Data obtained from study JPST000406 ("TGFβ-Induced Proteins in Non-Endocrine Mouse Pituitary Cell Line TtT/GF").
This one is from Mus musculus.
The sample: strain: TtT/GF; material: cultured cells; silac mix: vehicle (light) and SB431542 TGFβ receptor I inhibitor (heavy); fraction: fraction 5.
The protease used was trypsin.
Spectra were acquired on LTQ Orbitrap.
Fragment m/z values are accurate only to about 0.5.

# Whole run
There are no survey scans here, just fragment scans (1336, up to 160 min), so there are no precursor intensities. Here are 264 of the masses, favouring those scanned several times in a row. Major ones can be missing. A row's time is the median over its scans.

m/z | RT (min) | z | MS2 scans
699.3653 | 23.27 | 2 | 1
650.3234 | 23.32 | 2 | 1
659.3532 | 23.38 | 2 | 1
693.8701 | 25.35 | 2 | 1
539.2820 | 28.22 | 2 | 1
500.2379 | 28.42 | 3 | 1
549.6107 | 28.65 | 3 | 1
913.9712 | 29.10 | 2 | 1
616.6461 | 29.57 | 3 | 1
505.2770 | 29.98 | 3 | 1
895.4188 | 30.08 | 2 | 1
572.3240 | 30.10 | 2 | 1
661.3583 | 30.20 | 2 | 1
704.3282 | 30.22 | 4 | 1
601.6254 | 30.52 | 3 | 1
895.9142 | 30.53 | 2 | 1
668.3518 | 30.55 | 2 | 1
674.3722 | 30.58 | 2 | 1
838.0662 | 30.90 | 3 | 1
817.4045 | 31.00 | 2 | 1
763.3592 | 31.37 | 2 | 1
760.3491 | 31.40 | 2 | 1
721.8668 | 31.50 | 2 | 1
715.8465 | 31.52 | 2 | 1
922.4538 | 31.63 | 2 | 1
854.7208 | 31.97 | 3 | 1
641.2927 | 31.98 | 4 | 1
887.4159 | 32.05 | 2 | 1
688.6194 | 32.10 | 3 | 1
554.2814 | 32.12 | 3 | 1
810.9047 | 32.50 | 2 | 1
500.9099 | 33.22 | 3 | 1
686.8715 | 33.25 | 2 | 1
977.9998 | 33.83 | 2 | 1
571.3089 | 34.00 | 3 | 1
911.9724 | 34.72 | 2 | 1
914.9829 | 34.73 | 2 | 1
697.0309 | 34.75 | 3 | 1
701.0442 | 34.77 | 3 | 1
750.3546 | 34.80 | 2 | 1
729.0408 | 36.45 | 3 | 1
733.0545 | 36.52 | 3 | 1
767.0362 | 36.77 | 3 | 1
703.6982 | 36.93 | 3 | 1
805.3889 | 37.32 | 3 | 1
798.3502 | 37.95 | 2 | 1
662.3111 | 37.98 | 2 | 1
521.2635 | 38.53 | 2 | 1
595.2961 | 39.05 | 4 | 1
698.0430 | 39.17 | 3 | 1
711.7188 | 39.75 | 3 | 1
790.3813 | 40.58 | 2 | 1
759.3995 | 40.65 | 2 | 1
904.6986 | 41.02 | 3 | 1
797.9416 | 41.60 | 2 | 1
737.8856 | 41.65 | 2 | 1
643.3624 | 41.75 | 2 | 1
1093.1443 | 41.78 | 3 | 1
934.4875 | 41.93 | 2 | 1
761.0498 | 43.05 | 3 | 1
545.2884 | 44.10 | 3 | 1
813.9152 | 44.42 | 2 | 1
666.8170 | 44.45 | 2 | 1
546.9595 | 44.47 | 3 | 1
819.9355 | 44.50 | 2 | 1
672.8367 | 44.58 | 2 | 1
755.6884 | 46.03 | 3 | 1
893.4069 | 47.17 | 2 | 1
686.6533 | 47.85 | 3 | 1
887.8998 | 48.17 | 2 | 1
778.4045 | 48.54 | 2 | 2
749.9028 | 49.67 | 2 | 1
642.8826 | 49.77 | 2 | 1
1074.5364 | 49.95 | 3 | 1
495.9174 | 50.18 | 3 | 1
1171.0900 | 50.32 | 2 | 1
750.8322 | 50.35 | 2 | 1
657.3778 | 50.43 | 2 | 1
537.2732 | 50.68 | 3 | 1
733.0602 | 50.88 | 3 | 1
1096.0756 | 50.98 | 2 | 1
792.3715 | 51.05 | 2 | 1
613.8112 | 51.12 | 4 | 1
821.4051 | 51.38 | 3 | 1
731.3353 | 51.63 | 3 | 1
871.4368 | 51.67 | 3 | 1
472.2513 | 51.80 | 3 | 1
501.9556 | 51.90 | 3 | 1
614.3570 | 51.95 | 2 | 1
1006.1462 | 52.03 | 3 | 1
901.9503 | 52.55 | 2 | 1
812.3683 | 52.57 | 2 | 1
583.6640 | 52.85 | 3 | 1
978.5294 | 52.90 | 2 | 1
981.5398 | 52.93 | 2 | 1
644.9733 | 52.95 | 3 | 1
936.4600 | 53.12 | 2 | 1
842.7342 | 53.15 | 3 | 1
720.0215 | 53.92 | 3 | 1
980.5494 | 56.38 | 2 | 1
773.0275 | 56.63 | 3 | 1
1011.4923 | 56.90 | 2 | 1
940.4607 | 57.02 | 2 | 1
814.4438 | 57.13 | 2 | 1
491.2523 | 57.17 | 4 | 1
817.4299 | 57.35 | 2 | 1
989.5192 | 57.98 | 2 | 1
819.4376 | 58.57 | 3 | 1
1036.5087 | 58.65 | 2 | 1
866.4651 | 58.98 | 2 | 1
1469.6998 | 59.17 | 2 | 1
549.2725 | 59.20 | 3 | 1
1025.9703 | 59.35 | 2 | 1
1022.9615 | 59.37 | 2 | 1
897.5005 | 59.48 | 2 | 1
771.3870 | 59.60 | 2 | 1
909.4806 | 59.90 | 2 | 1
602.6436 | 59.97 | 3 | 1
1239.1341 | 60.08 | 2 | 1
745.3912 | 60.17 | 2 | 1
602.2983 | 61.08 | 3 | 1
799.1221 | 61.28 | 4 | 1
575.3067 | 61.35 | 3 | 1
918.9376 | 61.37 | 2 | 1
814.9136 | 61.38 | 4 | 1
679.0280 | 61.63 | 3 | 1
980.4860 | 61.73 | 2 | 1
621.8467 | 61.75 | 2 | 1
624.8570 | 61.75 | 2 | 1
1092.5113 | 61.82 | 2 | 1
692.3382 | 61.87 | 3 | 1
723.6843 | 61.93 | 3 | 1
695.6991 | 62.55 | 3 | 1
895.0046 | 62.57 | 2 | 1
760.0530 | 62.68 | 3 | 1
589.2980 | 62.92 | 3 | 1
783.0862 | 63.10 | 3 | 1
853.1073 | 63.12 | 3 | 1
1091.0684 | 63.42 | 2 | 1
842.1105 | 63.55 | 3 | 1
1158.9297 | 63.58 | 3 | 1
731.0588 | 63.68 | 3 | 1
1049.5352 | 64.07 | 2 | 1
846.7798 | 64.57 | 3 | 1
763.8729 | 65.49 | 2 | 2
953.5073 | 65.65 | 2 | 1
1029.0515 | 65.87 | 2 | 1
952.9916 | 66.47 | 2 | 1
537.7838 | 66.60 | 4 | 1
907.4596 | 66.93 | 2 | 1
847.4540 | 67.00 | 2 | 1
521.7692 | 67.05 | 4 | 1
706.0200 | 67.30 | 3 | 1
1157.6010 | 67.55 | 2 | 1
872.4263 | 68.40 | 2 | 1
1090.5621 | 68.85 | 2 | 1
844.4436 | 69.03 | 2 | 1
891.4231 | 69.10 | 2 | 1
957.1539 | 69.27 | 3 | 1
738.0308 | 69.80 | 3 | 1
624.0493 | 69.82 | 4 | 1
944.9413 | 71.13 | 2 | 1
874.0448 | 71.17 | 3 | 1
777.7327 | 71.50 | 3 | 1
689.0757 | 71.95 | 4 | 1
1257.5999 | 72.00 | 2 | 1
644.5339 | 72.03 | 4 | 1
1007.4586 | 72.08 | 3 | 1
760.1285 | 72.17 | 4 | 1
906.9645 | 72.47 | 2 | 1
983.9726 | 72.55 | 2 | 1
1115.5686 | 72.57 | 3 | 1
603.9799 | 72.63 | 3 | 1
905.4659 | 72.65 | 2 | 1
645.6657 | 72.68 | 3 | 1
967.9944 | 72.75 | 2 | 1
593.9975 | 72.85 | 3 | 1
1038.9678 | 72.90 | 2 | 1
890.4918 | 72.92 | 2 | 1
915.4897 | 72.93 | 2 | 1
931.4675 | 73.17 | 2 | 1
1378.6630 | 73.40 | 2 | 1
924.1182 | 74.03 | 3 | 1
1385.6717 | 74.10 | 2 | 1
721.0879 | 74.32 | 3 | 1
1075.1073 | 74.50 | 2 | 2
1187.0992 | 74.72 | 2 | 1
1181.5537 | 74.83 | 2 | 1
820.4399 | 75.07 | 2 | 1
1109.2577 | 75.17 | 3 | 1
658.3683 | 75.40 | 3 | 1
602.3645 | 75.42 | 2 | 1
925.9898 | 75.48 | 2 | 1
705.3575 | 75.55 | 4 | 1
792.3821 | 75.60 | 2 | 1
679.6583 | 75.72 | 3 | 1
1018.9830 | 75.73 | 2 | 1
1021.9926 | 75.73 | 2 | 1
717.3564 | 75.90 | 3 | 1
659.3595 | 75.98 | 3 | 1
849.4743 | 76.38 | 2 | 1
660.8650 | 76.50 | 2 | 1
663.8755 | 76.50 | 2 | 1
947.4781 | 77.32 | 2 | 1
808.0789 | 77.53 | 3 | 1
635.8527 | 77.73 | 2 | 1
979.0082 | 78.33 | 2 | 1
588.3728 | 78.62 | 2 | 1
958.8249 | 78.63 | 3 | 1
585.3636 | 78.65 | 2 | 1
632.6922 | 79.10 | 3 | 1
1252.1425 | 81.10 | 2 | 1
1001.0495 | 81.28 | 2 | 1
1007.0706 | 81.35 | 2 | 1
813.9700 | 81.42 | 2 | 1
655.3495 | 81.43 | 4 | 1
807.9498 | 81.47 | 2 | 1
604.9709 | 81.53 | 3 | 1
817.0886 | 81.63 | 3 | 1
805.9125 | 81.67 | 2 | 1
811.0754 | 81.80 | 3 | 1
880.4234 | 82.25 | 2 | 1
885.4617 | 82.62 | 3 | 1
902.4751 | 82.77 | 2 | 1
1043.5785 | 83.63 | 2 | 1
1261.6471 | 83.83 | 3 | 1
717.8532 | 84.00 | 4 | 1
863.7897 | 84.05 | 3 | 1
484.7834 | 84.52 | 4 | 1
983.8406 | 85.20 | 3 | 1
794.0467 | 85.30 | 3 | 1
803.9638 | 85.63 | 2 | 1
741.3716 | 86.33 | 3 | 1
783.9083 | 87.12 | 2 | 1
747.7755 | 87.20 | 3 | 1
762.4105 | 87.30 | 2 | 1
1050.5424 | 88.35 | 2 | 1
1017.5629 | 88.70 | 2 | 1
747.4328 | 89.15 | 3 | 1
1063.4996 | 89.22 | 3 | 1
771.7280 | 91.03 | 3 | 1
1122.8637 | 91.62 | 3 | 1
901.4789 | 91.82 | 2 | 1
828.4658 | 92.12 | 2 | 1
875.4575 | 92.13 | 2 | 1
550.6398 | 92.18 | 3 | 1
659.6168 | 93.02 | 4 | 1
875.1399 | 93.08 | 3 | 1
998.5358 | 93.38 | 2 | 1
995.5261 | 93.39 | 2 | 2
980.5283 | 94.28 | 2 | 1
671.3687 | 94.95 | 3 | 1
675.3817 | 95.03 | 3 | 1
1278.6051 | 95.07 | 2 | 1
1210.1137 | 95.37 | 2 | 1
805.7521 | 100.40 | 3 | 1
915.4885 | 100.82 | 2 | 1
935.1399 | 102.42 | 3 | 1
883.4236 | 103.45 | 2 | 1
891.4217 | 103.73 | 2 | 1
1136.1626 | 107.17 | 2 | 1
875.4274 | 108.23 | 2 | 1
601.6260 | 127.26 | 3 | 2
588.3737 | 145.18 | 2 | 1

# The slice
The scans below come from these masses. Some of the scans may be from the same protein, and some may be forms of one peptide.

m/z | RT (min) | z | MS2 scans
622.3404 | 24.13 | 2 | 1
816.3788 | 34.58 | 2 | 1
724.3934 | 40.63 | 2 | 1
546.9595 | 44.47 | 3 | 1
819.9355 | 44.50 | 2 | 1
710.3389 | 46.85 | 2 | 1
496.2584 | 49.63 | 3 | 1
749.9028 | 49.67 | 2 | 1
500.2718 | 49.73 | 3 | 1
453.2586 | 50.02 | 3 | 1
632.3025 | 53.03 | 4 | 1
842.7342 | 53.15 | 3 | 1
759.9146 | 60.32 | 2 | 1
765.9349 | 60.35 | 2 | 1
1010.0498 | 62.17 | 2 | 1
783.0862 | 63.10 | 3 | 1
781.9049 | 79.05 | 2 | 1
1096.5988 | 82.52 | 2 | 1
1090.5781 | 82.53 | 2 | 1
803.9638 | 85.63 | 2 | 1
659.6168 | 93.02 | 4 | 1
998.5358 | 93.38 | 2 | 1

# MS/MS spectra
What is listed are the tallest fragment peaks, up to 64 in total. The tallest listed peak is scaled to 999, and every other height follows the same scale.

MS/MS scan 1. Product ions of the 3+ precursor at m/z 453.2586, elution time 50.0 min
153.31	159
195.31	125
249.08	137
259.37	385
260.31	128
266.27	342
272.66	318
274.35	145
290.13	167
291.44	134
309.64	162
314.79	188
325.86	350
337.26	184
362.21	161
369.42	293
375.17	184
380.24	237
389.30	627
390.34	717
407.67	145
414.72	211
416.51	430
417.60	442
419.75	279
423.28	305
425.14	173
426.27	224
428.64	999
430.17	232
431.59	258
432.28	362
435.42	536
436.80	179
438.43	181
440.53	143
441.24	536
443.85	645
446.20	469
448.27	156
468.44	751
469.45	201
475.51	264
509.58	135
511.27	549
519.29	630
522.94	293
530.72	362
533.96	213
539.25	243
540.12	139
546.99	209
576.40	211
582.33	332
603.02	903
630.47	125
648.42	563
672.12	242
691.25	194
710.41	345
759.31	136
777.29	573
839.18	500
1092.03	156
Ranking:
#1 R(+6.02)QVEEEIMALK(+6.02): secure, 99%
Source protein: Plectin (Plec, Q9QXS1)
Peaks accounted for:
153.31	y1+
266.27	y2+
291.44	y5++
337.26	y3+
362.21	a3+
380.24	b6-H2O++
389.30	b6++
390.34	b3+
436.80	b7-H2O++
446.20	b7++
468.44	y4+
469.45	y4+ M+1
511.27	b8++
519.29	b4+
546.99	b9++
648.42	b5+
710.41	y6+
777.29	b6+

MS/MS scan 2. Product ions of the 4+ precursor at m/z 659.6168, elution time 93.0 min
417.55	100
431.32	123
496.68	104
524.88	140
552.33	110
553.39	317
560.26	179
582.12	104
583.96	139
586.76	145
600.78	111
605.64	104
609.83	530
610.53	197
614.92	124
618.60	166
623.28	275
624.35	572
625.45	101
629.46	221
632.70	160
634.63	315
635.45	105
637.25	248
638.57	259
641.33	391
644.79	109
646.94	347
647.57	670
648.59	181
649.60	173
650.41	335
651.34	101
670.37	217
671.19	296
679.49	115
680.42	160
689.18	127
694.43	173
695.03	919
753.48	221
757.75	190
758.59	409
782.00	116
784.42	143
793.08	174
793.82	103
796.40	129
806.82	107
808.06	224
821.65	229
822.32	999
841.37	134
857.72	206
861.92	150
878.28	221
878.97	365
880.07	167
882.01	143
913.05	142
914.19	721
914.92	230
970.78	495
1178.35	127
Ranking:
#1 SK(+6.02)DDQVTVIGAGVTLHEALAAAESLK(+6.02): probable, 90%
Source protein: Transketolase (Tkt, P40142)
Peaks accounted for:
496.68	b9++
609.83	b18+++
624.35	y6+
625.45	y6+ M+1
638.57	b13++
647.57	b19+++
689.18	b14++
695.03	y7+
758.59	y15++
793.82	y16++
808.06	y8+
822.32	y17++
914.19	b18++
970.78	b19++

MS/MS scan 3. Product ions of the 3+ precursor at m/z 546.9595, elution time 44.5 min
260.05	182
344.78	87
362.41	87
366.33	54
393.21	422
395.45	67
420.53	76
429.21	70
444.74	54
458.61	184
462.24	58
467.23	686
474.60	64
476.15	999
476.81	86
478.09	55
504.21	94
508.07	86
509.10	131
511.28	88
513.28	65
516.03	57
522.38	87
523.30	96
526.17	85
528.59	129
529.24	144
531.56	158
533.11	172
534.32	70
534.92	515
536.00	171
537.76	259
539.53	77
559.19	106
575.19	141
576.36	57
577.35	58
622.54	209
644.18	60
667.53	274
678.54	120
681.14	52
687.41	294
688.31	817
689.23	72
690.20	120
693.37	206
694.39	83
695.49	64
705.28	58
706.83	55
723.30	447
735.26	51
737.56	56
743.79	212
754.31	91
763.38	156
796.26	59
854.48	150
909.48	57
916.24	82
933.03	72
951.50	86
Ranking:
#1 R(+6.02)PSPDEPMTNLELK(+6.02): secure, 99%
Source protein: Cysteine and histidine-rich domain-containing protein 1 (Chordc1, Q9D1P4)
Peaks accounted for:
260.05	b2+
344.78	b6++
362.41	y6++
393.21	b7++
458.61	b8++
467.23	y8-H2O++
476.15	y8++
509.10	b9++
559.19	b5+
622.54	y5+ or b11++
678.54	b12-H2O++
687.41	b12++
688.31	b6+
689.23	b6+ M+1
690.20	y12++
723.30	y6+
743.79	b13++
854.48	y7+
916.24	b8+
951.50	y8+

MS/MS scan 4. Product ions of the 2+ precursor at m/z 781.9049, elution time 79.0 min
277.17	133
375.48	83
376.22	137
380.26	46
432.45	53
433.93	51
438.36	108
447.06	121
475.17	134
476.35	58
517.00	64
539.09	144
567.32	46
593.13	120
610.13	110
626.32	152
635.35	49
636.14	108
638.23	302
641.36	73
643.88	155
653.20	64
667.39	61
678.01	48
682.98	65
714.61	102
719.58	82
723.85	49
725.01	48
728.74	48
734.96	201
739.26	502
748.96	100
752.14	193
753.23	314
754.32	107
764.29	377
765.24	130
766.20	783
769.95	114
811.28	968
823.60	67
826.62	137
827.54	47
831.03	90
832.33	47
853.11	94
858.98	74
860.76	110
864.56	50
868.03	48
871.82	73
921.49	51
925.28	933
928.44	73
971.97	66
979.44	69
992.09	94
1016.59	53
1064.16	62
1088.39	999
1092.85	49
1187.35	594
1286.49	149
Ranking:
#1 YLVVYNPFEQER(+6.02): secure, 99%
Source protein: Alpha-mannosidase 2 (Man2a1, P27046)
Peaks accounted for:
277.17	b2+
376.22	b3+
475.17	b4+
476.35	b4+ M+1
567.32	y4+
638.23	b5+
643.88	y10++
752.14	b6+
811.28	y6+
832.33	b7-NH3+
925.28	y7+
979.44	b8-NH3+
1088.39	y8+
1187.35	y9+
1286.49	y10+

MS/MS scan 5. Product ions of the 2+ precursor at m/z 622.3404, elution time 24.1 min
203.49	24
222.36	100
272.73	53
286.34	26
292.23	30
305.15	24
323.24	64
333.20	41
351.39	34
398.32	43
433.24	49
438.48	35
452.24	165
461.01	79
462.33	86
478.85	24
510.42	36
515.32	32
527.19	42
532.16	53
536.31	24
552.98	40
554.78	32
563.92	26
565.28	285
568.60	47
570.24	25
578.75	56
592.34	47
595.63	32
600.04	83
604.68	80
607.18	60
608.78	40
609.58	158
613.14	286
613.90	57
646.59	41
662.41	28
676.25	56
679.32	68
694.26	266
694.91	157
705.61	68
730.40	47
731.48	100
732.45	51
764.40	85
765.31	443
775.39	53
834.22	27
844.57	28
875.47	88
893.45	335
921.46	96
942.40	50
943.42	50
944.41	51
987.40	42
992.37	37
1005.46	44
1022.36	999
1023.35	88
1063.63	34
Ranking:
#1 SK(+6.02)EQAELEAAR(+6.02): secure, 99%
Source protein: Plectin (Plec, Q9QXS1)
Peaks accounted for:
305.15	y3-H2O+
333.20	b3-H2O+
452.24	y4+
462.33	b4-NH3+
565.28	y5+
578.75	y10++
613.14	precursor-H2O++
676.25	y6-H2O+
679.32	b6+
694.26	y6+
764.40	a7+
765.31	y7+
775.39	b7-NH3+
875.47	y8-H2O+
893.45	y8+
921.46	b8+
1005.46	y9-NH3+
1022.36	y9+
1023.35	y9+ M+1
1063.63	b10+

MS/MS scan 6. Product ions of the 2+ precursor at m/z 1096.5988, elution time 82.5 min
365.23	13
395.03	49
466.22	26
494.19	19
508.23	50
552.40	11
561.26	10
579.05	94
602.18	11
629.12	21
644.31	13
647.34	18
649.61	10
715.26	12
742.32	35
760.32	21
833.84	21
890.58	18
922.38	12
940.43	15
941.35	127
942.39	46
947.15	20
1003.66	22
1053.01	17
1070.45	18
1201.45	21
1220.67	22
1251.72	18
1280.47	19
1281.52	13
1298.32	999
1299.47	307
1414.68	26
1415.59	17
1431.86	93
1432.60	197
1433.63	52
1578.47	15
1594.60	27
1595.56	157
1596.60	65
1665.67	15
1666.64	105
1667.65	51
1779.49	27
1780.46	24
Ranking:
#1 SVLLLAYK(+6.02)PMEGNFEEIAR(+6.02): secure, 99%
Source protein: DNA damage-binding protein 1 (Ddb1, Q3U1J4)
Peaks accounted for:
395.03	b4-H2O+
494.19	y4+
508.23	b5-H2O+
579.05	b6-H2O+
742.32	b7-H2O+
760.32	b7+
833.84	y14++
941.35	y8+
942.39	y8+ M+1
1003.66	y17++
1201.45	y10+
1298.32	y11+
1299.47	y11+ M+1
1414.68	y12-H2O+
1432.60	y12+
1433.63	y12+ M+1
1595.56	y13+
1596.60	y13+ M+1
1666.64	y14+
1667.65	y14+ M+1

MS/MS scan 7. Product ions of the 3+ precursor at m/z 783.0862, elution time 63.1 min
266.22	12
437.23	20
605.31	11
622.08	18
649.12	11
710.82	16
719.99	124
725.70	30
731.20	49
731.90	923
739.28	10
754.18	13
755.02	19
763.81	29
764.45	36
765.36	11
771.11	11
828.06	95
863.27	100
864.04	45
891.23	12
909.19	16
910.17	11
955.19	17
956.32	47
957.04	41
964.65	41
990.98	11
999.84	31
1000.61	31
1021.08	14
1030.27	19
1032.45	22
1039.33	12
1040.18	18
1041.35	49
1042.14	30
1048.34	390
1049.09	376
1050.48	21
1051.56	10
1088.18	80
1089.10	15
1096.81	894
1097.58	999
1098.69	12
Ranking:
#1 GPPPSWASEPER(+6.02)PSILSASELK(+6.02): probable, 90%
Source protein: Protein PRRC2C (Prrc2c, Q3TLH4)
Peaks accounted for:
719.99	y13++
731.90	y20+++
828.06	y15++
863.27	y16++
956.32	y17++
999.84	y18++
1041.35	b20++
1048.34	y19++
1050.48	y10+
1051.56	y10+ M+1
1088.18	y20-H2O++
1096.81	y20++

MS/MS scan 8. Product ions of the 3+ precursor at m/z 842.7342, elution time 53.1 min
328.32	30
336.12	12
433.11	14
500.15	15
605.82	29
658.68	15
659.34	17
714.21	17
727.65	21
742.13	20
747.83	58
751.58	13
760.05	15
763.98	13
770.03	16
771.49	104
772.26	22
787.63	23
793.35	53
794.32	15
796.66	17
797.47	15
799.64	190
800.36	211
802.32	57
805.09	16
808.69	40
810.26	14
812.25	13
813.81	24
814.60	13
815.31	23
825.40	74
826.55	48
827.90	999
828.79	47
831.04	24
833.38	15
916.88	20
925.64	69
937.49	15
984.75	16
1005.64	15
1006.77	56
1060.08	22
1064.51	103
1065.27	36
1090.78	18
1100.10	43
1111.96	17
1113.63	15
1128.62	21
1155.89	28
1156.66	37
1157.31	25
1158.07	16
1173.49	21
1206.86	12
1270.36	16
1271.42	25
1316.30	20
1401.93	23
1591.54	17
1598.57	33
Ranking:
#1 LTALDYHNPSGFNC(+57.02)K(+6.02)DETEFR(+6.02): secure, 99%
Source protein: RNA transcription, translation and transport factor protein (RTRAF, Q9CQE8)
Peaks accounted for:
328.32	y2+
605.82	y9++
747.83	y18+++
771.49	y19+++
800.36	y13++
802.32	y6+
925.64	y15++
1006.77	y16++
1064.51	y17++
1100.10	b19++
1156.66	y19++
1173.49	b20++
1598.57	y13+

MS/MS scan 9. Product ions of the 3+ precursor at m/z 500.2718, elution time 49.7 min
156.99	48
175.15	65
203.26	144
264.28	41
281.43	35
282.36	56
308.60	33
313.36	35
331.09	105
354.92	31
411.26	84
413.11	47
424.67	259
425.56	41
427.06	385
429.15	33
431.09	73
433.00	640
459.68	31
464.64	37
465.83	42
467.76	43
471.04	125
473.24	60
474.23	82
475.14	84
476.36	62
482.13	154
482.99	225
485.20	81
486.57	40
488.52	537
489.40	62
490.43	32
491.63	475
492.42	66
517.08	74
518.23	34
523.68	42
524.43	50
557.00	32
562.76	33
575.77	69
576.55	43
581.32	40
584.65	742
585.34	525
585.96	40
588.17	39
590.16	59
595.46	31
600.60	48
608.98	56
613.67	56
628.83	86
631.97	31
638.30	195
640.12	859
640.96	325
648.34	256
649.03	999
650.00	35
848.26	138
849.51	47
Ranking:
#1 SDQWK(+6.02)PLNLEEK(+6.02): secure, 99%
Source protein: Eukaryotic translation initiation factor 4 gamma 1 (Eif4g1, Q6NZJ6)
Peaks accounted for:
203.26	b2+
331.09	b3+
411.26	y3+
424.67	y7++
433.00	y10+++
482.99	y8-H2O++
488.52	b8++
491.63	y8++
517.08	b4+
518.23	b4+ M+1
584.65	y9++
638.30	y5+
649.03	y10++
848.26	y7+

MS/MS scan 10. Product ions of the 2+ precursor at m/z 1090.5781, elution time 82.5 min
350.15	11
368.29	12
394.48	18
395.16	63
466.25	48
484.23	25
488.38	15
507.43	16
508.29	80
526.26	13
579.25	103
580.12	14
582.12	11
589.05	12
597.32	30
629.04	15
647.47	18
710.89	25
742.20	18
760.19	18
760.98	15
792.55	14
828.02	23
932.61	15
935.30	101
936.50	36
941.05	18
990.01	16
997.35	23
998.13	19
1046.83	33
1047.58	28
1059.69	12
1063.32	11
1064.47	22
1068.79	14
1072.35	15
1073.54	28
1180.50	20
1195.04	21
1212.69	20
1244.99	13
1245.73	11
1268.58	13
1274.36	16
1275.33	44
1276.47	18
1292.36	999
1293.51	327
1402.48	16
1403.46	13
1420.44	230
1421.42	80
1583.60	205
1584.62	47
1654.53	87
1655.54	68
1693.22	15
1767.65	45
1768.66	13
Compared with scan 6, this peptide measures about 12.04 Da lighter. Moved by the same mass, divided by the ion's charge: that scan's y12+ to 1420.44, y13+ to 1583.60, y14+ to 1654.53, y14++ to 828.02, y17++ to 997.35.
Ranking:
#1 SVLLLAYKPMEGNFEEIAR: secure, 99%
Source protein: DNA damage-binding protein 1 (Ddb1, Q3U1J4)
Peaks accounted for:
395.16	b4-H2O+
508.29	b5-H2O+
579.25	b6-H2O+
580.12	b6-H2O+ M+1
597.32	b6+
710.89	y12++
828.02	y14++
935.30	y8+
936.50	y8+ M+1
997.35	y17++
1046.83	y18++
1064.47	y9+
1275.33	y11-NH3+
1276.47	y11-NH3+ M+1
1292.36	y11+
1293.51	y11+ M+1
1420.44	y12+
1421.42	y12+ M+1
1583.60	y13+
1584.62	y13+ M+1
1654.53	y14+
1655.54	y14+ M+1
1767.65	y15+
1768.66	y15+ M+1

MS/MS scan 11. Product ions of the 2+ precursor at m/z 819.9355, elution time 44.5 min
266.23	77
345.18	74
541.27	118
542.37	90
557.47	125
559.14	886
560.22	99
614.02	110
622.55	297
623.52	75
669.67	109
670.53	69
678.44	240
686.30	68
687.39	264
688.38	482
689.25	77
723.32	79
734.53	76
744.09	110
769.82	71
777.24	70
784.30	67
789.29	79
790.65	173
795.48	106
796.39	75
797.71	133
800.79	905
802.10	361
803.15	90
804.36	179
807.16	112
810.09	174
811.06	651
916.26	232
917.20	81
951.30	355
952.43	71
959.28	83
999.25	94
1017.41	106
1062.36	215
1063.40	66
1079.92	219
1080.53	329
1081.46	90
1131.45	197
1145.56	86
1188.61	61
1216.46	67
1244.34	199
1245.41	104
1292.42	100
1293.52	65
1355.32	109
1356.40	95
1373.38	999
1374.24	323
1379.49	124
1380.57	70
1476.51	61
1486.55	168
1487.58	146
Same neutral mass as scan 3, in a different charge state and at about the same time. The peaks in common include scan 3's b5+, b6+, b8+, b12++, y6+ and y8+.
Ranking:
#1 R(+6.02)PSPDEPMTNLELK(+6.02): secure, 99%
Source protein: Cysteine and histidine-rich domain-containing protein 1 (Chordc1, Q9D1P4)
Peaks accounted for:
266.23	y2+
541.27	b5-H2O+ or y9++
559.14	b5+
560.22	b5+ M+1
687.39	b12++
688.38	b6+
689.25	b6+ M+1
723.32	y6+
811.06	precursor-H2O++
916.26	b8+
917.20	b8+ M+1
951.30	y8+
952.43	y8+ M+1
999.25	b9-H2O+
1017.41	b9+
1062.36	y9-H2O+
1080.53	y9+
1081.46	y9+ M+1
1131.45	b10+
1216.46	a11+
1244.34	b11+
1245.41	b11+ M+1
1292.42	y11+
1293.52	y11+ M+1
1373.38	b12+
1374.24	b12+ M+1
1379.49	y12+
1380.57	y12+ M+1
1476.51	y13+
1486.55	b13+
1487.58	b13+ M+1

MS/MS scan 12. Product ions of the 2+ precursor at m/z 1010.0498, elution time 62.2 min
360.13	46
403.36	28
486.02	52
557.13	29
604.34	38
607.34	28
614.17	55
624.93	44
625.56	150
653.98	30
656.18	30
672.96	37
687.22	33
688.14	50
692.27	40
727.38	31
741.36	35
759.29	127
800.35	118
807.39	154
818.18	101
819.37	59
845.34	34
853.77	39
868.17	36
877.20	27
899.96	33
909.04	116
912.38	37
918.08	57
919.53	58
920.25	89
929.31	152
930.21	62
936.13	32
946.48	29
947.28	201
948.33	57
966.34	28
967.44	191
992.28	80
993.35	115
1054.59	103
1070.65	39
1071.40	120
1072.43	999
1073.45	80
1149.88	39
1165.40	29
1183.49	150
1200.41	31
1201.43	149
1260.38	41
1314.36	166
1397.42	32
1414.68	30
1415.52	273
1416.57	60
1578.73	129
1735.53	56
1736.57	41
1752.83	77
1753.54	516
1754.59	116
Ranking:
#1 ALQQYTLEPSEK(+6.02)PFDLK(+6.02): secure, 99%
Source protein: Coatomer subunit gamma-1 (Copg1, Q9QZE5)
Peaks accounted for:
687.22	b6-H2O+
688.14	b6-NH3+
741.36	y6-H2O+
759.29	y6+
800.35	b7-H2O+
818.18	b7+
819.37	b7+ M+1
853.77	y14++
909.04	y15-H2O++
918.08	y15++
929.31	b8-H2O+
947.28	b8+
948.33	b8+ M+1
1072.43	y9+
1073.45	y9+ M+1
1183.49	y10-H2O+
1201.43	y10+
1260.38	b11+
1314.36	y11+
1415.52	y12+
1416.57	y12+ M+1
1578.73	y13+
1735.53	b15-H2O+
1753.54	b15+
1754.59	b15+ M+1

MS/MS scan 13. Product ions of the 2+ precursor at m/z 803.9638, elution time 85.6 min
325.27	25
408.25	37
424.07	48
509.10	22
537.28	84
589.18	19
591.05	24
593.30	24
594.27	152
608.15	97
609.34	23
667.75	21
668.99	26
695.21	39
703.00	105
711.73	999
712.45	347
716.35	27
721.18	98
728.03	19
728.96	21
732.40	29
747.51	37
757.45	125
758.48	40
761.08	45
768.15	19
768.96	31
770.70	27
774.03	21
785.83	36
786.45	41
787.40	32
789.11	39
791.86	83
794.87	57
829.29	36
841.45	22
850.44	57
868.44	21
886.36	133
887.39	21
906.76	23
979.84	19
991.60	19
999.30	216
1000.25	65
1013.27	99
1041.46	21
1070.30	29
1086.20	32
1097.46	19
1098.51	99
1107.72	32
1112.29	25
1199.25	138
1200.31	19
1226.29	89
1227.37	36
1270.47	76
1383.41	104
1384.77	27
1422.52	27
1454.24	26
Ranking:
#1 LAPVQVLEYGEAIAK(+6.02): secure, 99%
Source protein: Sorbin and SH3 domain-containing protein 1 (Sorbs1, Q62417)
Peaks accounted for:
408.25	y4+
509.10	b5+
537.28	y5+
591.05	b6-NH3+
594.27	y6+
608.15	b6+
609.34	b6+ M+1
703.00	y13-H2O++ or b7-H2O+
711.73	y13++
721.18	b7+
757.45	y7+
758.48	y7+ M+1
794.87	precursor-H2O++
850.44	b8+
886.36	y8+
887.39	y8+ M+1
999.30	y9+
1000.25	y9+ M+1
1013.27	b9+
1070.30	b10+
1098.51	y10+
1199.25	b11+
1200.31	b11+ M+1
1226.29	y11+
1227.37	y11+ M+1
1270.47	b12+
1383.41	b13+
1422.52	y13+

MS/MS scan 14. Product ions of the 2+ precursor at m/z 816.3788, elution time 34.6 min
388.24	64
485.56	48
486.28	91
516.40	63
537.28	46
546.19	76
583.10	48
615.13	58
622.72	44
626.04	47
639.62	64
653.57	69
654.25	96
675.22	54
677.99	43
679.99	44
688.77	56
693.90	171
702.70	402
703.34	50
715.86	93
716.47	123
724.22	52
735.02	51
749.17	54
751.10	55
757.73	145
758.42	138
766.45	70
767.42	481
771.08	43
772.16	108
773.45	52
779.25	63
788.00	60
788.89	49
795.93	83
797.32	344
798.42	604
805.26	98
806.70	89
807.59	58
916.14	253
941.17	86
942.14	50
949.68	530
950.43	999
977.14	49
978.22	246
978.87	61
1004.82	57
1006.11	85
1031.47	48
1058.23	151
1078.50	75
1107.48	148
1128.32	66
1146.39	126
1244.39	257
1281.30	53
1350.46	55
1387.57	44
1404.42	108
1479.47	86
Ranking:
#1 VQC(+57.02)HEYVTEGFEK(+6.02): secure, 99%
Source protein: Prostaglandin reductase 1 (Ptgr1, Q91YR9)
Peaks accounted for:
486.28	y4+
615.13	y5+
622.72	y10++
626.04	a5+
654.25	b5+
693.90	y11-H2O++
702.70	y11++
716.47	y6+
757.73	y12-H2O++
916.14	b7+
978.22	y8+
1107.48	y9+
1128.32	b9-H2O+
1146.39	b9+
1244.39	y10+
1350.46	b11+
1387.57	y11-NH3+
1404.42	y11+
1479.47	b12+

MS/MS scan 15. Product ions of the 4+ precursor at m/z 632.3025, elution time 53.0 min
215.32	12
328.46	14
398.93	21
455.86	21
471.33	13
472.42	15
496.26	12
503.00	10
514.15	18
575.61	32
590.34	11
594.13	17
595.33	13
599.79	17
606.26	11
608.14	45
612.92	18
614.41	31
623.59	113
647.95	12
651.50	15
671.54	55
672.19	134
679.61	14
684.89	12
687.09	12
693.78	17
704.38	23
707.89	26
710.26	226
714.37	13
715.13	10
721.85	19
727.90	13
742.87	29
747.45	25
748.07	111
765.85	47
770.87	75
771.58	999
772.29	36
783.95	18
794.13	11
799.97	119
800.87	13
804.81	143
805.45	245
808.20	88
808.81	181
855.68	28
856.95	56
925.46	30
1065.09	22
Same neutral mass as scan 8, in a different charge state and at about the same time. The peaks in common include that scan's y13++, y15++, y18+++ and y19+++.
Ranking:
#1 LTALDYHNPSGFNC(+57.02)K(+6.02)DETEFR(+6.02): secure, 99%
Source protein: RNA transcription, translation and transport factor protein (RTRAF, Q9CQE8)
Peaks accounted for:
707.89	y11++
710.26	y17+++
748.07	y18+++
771.58	y19+++
799.97	y13++
805.45	y20+++
856.95	y14++
925.46	y15++

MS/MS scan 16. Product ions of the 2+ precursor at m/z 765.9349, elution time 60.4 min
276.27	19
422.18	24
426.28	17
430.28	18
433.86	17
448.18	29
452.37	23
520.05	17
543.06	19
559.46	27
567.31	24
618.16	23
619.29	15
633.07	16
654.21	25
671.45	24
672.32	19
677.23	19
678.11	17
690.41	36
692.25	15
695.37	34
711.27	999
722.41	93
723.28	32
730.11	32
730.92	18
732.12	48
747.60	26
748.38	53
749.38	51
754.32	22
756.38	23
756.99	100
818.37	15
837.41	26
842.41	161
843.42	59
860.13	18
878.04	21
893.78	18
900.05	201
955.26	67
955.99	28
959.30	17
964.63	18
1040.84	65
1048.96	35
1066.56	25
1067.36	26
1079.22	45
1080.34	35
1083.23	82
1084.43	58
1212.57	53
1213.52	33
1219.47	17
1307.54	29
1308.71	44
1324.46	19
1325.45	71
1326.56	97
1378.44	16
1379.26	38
Ranking:
#1 AK(+6.02)LEQLFQDEVAK(+6.02): secure, 99%
Source protein: Plectin (Plec, Q9QXS1)
Peaks accounted for:
448.18	b4+
567.31	y5+
730.11	y12++
756.99	precursor-H2O++
842.41	y7+
843.42	y7+ M+1
955.26	y8+
1079.22	b9+
1080.34	b9+ M+1
1083.23	y9+
1212.57	y10+
1213.52	y10+ M+1
1325.45	y11+

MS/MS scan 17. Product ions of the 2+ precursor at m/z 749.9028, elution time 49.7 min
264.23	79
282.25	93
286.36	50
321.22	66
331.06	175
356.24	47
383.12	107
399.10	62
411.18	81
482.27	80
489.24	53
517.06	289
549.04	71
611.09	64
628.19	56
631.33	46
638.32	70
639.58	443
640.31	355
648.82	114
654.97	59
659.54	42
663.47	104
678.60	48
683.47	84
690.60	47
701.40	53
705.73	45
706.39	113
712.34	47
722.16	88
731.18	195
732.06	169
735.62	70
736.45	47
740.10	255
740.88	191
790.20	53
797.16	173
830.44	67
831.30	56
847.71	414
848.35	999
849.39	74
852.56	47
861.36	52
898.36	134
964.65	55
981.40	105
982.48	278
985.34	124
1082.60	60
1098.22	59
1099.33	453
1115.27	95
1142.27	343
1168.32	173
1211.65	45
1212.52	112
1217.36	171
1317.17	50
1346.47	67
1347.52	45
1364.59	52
The same neutral mass as scan 9, in a different charge state and at about the same time. The peaks in common include that scan's b3+, b4+, y3+, y5+, y7+ and y10++.
Ranking:
#1 SDQWK(+6.02)PLNLEEK(+6.02): secure, 99%
Source protein: Eukaryotic translation initiation factor 4 gamma 1 (Eif4g1, Q6NZJ6)
Peaks accounted for:
282.25	y2+
331.06	b3+
411.18	y3+
489.24	a4+
517.06	b4+
638.32	y5+
648.82	y10++
706.39	y11++
731.18	b6-NH3+
830.44	y7-H2O+
848.35	y7+
849.39	y7+ M+1
861.36	b7+
982.48	y8+
1217.36	b10+
1346.47	b11+
1347.52	b11+ M+1

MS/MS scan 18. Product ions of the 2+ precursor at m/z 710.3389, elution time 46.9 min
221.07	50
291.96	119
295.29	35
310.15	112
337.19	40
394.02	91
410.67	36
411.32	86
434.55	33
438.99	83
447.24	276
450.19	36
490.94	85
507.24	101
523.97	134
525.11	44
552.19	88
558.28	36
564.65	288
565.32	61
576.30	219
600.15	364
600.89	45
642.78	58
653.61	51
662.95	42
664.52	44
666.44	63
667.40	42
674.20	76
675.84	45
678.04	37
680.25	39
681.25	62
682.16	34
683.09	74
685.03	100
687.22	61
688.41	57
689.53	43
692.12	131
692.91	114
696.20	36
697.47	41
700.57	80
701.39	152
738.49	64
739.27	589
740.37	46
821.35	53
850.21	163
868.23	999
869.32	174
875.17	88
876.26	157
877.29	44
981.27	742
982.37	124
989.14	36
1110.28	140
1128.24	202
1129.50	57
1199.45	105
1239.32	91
Ranking:
#1 GYAFIEYEHER(+6.02): secure, 99%
Source protein: U1 small nuclear ribonucleoprotein 70 kDa (Snrnp70, Q62376)
Peaks accounted for:
221.07	b2+
291.96	b3+
310.15	y2+
434.55	y6++
438.99	b4+
447.24	y3+
552.19	b5+
558.28	y4-H2O+
564.65	y8++
576.30	y4+
600.15	y9++
681.25	b6+
682.16	b6+ M+1
701.39	precursor-H2O++
739.27	y5+
740.37	y5+ M+1
850.21	y6-H2O+
868.23	y6+
869.32	y6+ M+1
981.27	y7+
982.37	y7+ M+1
1110.28	b9+
1128.24	y8+
1199.45	y9+
1239.32	b10+

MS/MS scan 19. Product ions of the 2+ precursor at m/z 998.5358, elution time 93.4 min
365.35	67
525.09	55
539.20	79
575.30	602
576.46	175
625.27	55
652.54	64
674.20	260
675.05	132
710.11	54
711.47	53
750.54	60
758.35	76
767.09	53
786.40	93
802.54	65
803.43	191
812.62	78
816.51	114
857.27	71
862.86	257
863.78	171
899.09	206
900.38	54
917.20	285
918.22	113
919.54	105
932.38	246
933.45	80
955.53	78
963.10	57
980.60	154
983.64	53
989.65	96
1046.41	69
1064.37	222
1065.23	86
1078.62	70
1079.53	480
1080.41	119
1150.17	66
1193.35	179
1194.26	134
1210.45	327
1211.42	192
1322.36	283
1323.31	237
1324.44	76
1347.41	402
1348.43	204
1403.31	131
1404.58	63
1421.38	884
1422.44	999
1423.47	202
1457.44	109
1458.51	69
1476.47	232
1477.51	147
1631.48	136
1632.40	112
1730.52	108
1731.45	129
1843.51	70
Ranking:
#1 ASITFEHMFEEVPIVIK(+6.02): secure, 99%
Source protein: Eukaryotic translation initiation factor 3 subunit H (Eif3h, Q91WK2)
Peaks accounted for:
575.30	y5+
576.46	y5+ M+1
674.20	y6+
675.05	y6+ M+1
758.35	a7+
786.40	y7-NH3+ or b7+
803.43	y7+
812.62	y13++
816.51	b14++
862.86	y14++
899.09	b8-H2O+
917.20	b8+
918.22	b8+ M+1
919.54	y15++
932.38	y8+
933.45	y8+ M+1
963.10	y16++
989.65	precursor-H2O++
1046.41	b9-H2O+
1064.37	b9+
1065.23	b9+ M+1
1079.53	y9+
1080.41	y9+ M+1
1193.35	b10+
1194.26	b10+ M+1
1210.45	y10+
1211.42	y10+ M+1
1322.36	b11+
1323.31	b11+ M+1
1347.41	y11+
1348.43	y11+ M+1
1403.31	b12-H2O+
1421.38	b12+
1476.47	y12+
1477.51	y12+ M+1
1631.48	b14+
1632.40	b14+ M+1
1730.52	b15+
1731.45	b15+ M+1
1843.51	b16+

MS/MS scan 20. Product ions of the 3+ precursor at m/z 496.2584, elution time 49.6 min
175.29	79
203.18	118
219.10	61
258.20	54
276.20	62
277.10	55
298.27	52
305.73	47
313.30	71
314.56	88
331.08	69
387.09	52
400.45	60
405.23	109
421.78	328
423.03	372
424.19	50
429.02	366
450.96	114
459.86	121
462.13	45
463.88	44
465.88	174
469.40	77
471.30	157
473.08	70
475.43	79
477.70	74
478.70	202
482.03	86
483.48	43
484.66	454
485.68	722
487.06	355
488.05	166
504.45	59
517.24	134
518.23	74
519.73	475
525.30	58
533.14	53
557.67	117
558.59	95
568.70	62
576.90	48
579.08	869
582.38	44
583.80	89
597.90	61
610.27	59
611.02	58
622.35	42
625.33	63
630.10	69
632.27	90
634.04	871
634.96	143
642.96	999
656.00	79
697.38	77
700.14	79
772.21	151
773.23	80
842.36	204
Relative to scan 17, this peptide measures about 12.04 Da lighter. Recurring here: scan 17's b3+ and b4+. Shifted by that mass, divided by the ion's charge: scan 17's y10++ to 642.96.
Ranking:
#1 SDQWKPLNLEEK: secure, 99%
Source protein: Eukaryotic translation initiation factor 4 gamma 1 (Eif4g1, Q6NZJ6)
Peaks accounted for:
203.18	b2+
258.20	y2-H2O+
276.20	y2+
331.08	b3+
405.23	y3+
421.78	y7++
485.68	y8++ or b8++
517.24	b4+
579.08	y9++
632.27	y5+
642.96	y10++
842.36	y7+

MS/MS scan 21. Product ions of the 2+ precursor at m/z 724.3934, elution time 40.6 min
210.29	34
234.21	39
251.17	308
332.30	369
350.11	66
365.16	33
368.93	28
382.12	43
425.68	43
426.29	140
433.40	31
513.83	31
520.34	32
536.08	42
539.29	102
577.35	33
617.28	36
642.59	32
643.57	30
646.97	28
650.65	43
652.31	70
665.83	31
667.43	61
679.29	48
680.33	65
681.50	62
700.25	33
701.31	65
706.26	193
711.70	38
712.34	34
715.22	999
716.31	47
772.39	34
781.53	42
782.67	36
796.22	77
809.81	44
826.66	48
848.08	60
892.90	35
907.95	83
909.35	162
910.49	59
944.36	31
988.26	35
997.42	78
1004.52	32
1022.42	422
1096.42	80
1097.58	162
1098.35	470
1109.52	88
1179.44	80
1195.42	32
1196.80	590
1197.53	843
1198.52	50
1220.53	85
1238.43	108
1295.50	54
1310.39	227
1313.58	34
Ranking:
#1 HLVTSEELISEGK(+6.02): secure, 99%
Source protein: ADP-sugar pyrophosphatase (Nudt5, Q9JKX6)
Peaks accounted for:
251.17	b2+
350.11	b3+
426.29	y4+
520.34	b5-H2O+
539.29	y5+
652.31	y6+
715.22	precursor-H2O++
796.22	b7+
909.35	b8+
997.42	y9+
1004.52	b9-H2O+
1022.42	b9+
1098.35	y10+
1109.52	b10+
1179.44	y11-H2O+
1197.53	y11+
1198.52	y11+ M+1
1220.53	b11-H2O+
1238.43	b11+
1295.50	b12+

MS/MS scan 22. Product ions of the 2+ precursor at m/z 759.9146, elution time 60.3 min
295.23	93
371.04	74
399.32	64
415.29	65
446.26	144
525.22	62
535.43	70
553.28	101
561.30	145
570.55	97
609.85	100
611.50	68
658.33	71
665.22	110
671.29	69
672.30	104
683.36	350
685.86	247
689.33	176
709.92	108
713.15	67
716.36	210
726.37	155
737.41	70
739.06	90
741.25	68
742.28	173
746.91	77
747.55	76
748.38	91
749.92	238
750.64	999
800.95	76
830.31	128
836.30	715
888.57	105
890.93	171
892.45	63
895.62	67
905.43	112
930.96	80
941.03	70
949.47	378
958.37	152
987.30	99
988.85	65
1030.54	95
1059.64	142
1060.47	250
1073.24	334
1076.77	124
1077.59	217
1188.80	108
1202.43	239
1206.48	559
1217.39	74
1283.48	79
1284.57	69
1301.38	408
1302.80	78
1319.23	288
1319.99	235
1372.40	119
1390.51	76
Ranking:
#1 AKLEQLFQDEVAK: secure, 99%
Source protein: Plectin (Plec, Q9QXS1)
Peaks accounted for:
295.23	b3-H2O+
446.26	y4+
553.28	b5-NH3+
561.30	y5+
665.22	b6-H2O+
671.29	y6-H2O+
672.30	y6-NH3+
683.36	b6+
689.33	y6+
750.64	precursor-H2O++
830.31	b7+
836.30	y7+
949.47	y8+
958.37	b8+
1060.47	y9-NH3+
1073.24	b9+
1077.59	y9+
1202.43	b10+
1206.48	y10+
1283.48	b11-H2O+
1301.38	b11+
1372.40	b12+

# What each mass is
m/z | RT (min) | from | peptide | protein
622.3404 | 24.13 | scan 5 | SK(+6.02)EQAELEAAR(+6.02) | Plec
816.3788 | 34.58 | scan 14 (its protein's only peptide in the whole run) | VQC(+57.02)HEYVTEGFEK(+6.02) | Ptgr1 (rests on one peptide)
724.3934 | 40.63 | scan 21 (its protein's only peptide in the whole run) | HLVTSEELISEGK(+6.02) | Nudt5 (rests on one peptide)
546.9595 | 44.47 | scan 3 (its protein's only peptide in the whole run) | R(+6.02)PSPDEPMTNLELK(+6.02) | Chordc1 (rests on one peptide)
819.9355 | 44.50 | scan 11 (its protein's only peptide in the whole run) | R(+6.02)PSPDEPMTNLELK(+6.02) | Chordc1 (rests on one peptide)
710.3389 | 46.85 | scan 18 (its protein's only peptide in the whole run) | GYAFIEYEHER(+6.02) | Snrnp70 (rests on one peptide)
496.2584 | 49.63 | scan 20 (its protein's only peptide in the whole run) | SDQWKPLNLEEK | Eif4g1 (rests on one peptide)
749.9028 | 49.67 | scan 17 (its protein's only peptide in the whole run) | SDQWK(+6.02)PLNLEEK(+6.02) | Eif4g1 (rests on one peptide)
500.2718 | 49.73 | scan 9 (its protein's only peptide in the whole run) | SDQWK(+6.02)PLNLEEK(+6.02) | Eif4g1 (rests on one peptide)
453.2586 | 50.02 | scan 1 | R(+6.02)QVEEEIMALK(+6.02) | Plec
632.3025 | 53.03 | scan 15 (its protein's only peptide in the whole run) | LTALDYHNPSGFNC(+57.02)K(+6.02)DETEFR(+6.02) | RTRAF (rests on one peptide)
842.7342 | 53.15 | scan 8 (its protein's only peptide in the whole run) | LTALDYHNPSGFNC(+57.02)K(+6.02)DETEFR(+6.02) | RTRAF (rests on one peptide)
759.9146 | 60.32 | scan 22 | AKLEQLFQDEVAK | Plec
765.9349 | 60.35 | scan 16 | AK(+6.02)LEQLFQDEVAK(+6.02) | Plec
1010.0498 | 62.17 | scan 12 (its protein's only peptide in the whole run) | ALQQYTLEPSEK(+6.02)PFDLK(+6.02) | Copg1 (rests on one peptide)
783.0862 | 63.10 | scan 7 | GPPPSWASEPER(+6.02)PSILSASELK(+6.02) | Prrc2c
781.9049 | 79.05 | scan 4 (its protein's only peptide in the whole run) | YLVVYNPFEQER(+6.02) | Man2a1 (rests on one peptide)
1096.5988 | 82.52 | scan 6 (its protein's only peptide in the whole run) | SVLLLAYK(+6.02)PMEGNFEEIAR(+6.02) | Ddb1 (rests on one peptide)
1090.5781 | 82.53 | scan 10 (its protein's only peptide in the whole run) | SVLLLAYKPMEGNFEEIAR | Ddb1 (rests on one peptide)
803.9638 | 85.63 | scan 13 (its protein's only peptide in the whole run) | LAPVQVLEYGEAIAK(+6.02) | Sorbs1 (rests on one peptide)
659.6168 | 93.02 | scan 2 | SK(+6.02)DDQVTVIGAGVTLHEALAAAESLK(+6.02) | Tkt
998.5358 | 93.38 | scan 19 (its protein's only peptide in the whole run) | ASITFEHMFEEVPIVIK(+6.02) | Eif3h (rests on one peptide)

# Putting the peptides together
- Scans 1, 5, 16 and 22: 3 peptides of Plectin (Plec, Q9QXS1). These scans cover residues 2066-2076, 2106-2116 and 2659-2671 of its 4691 residues.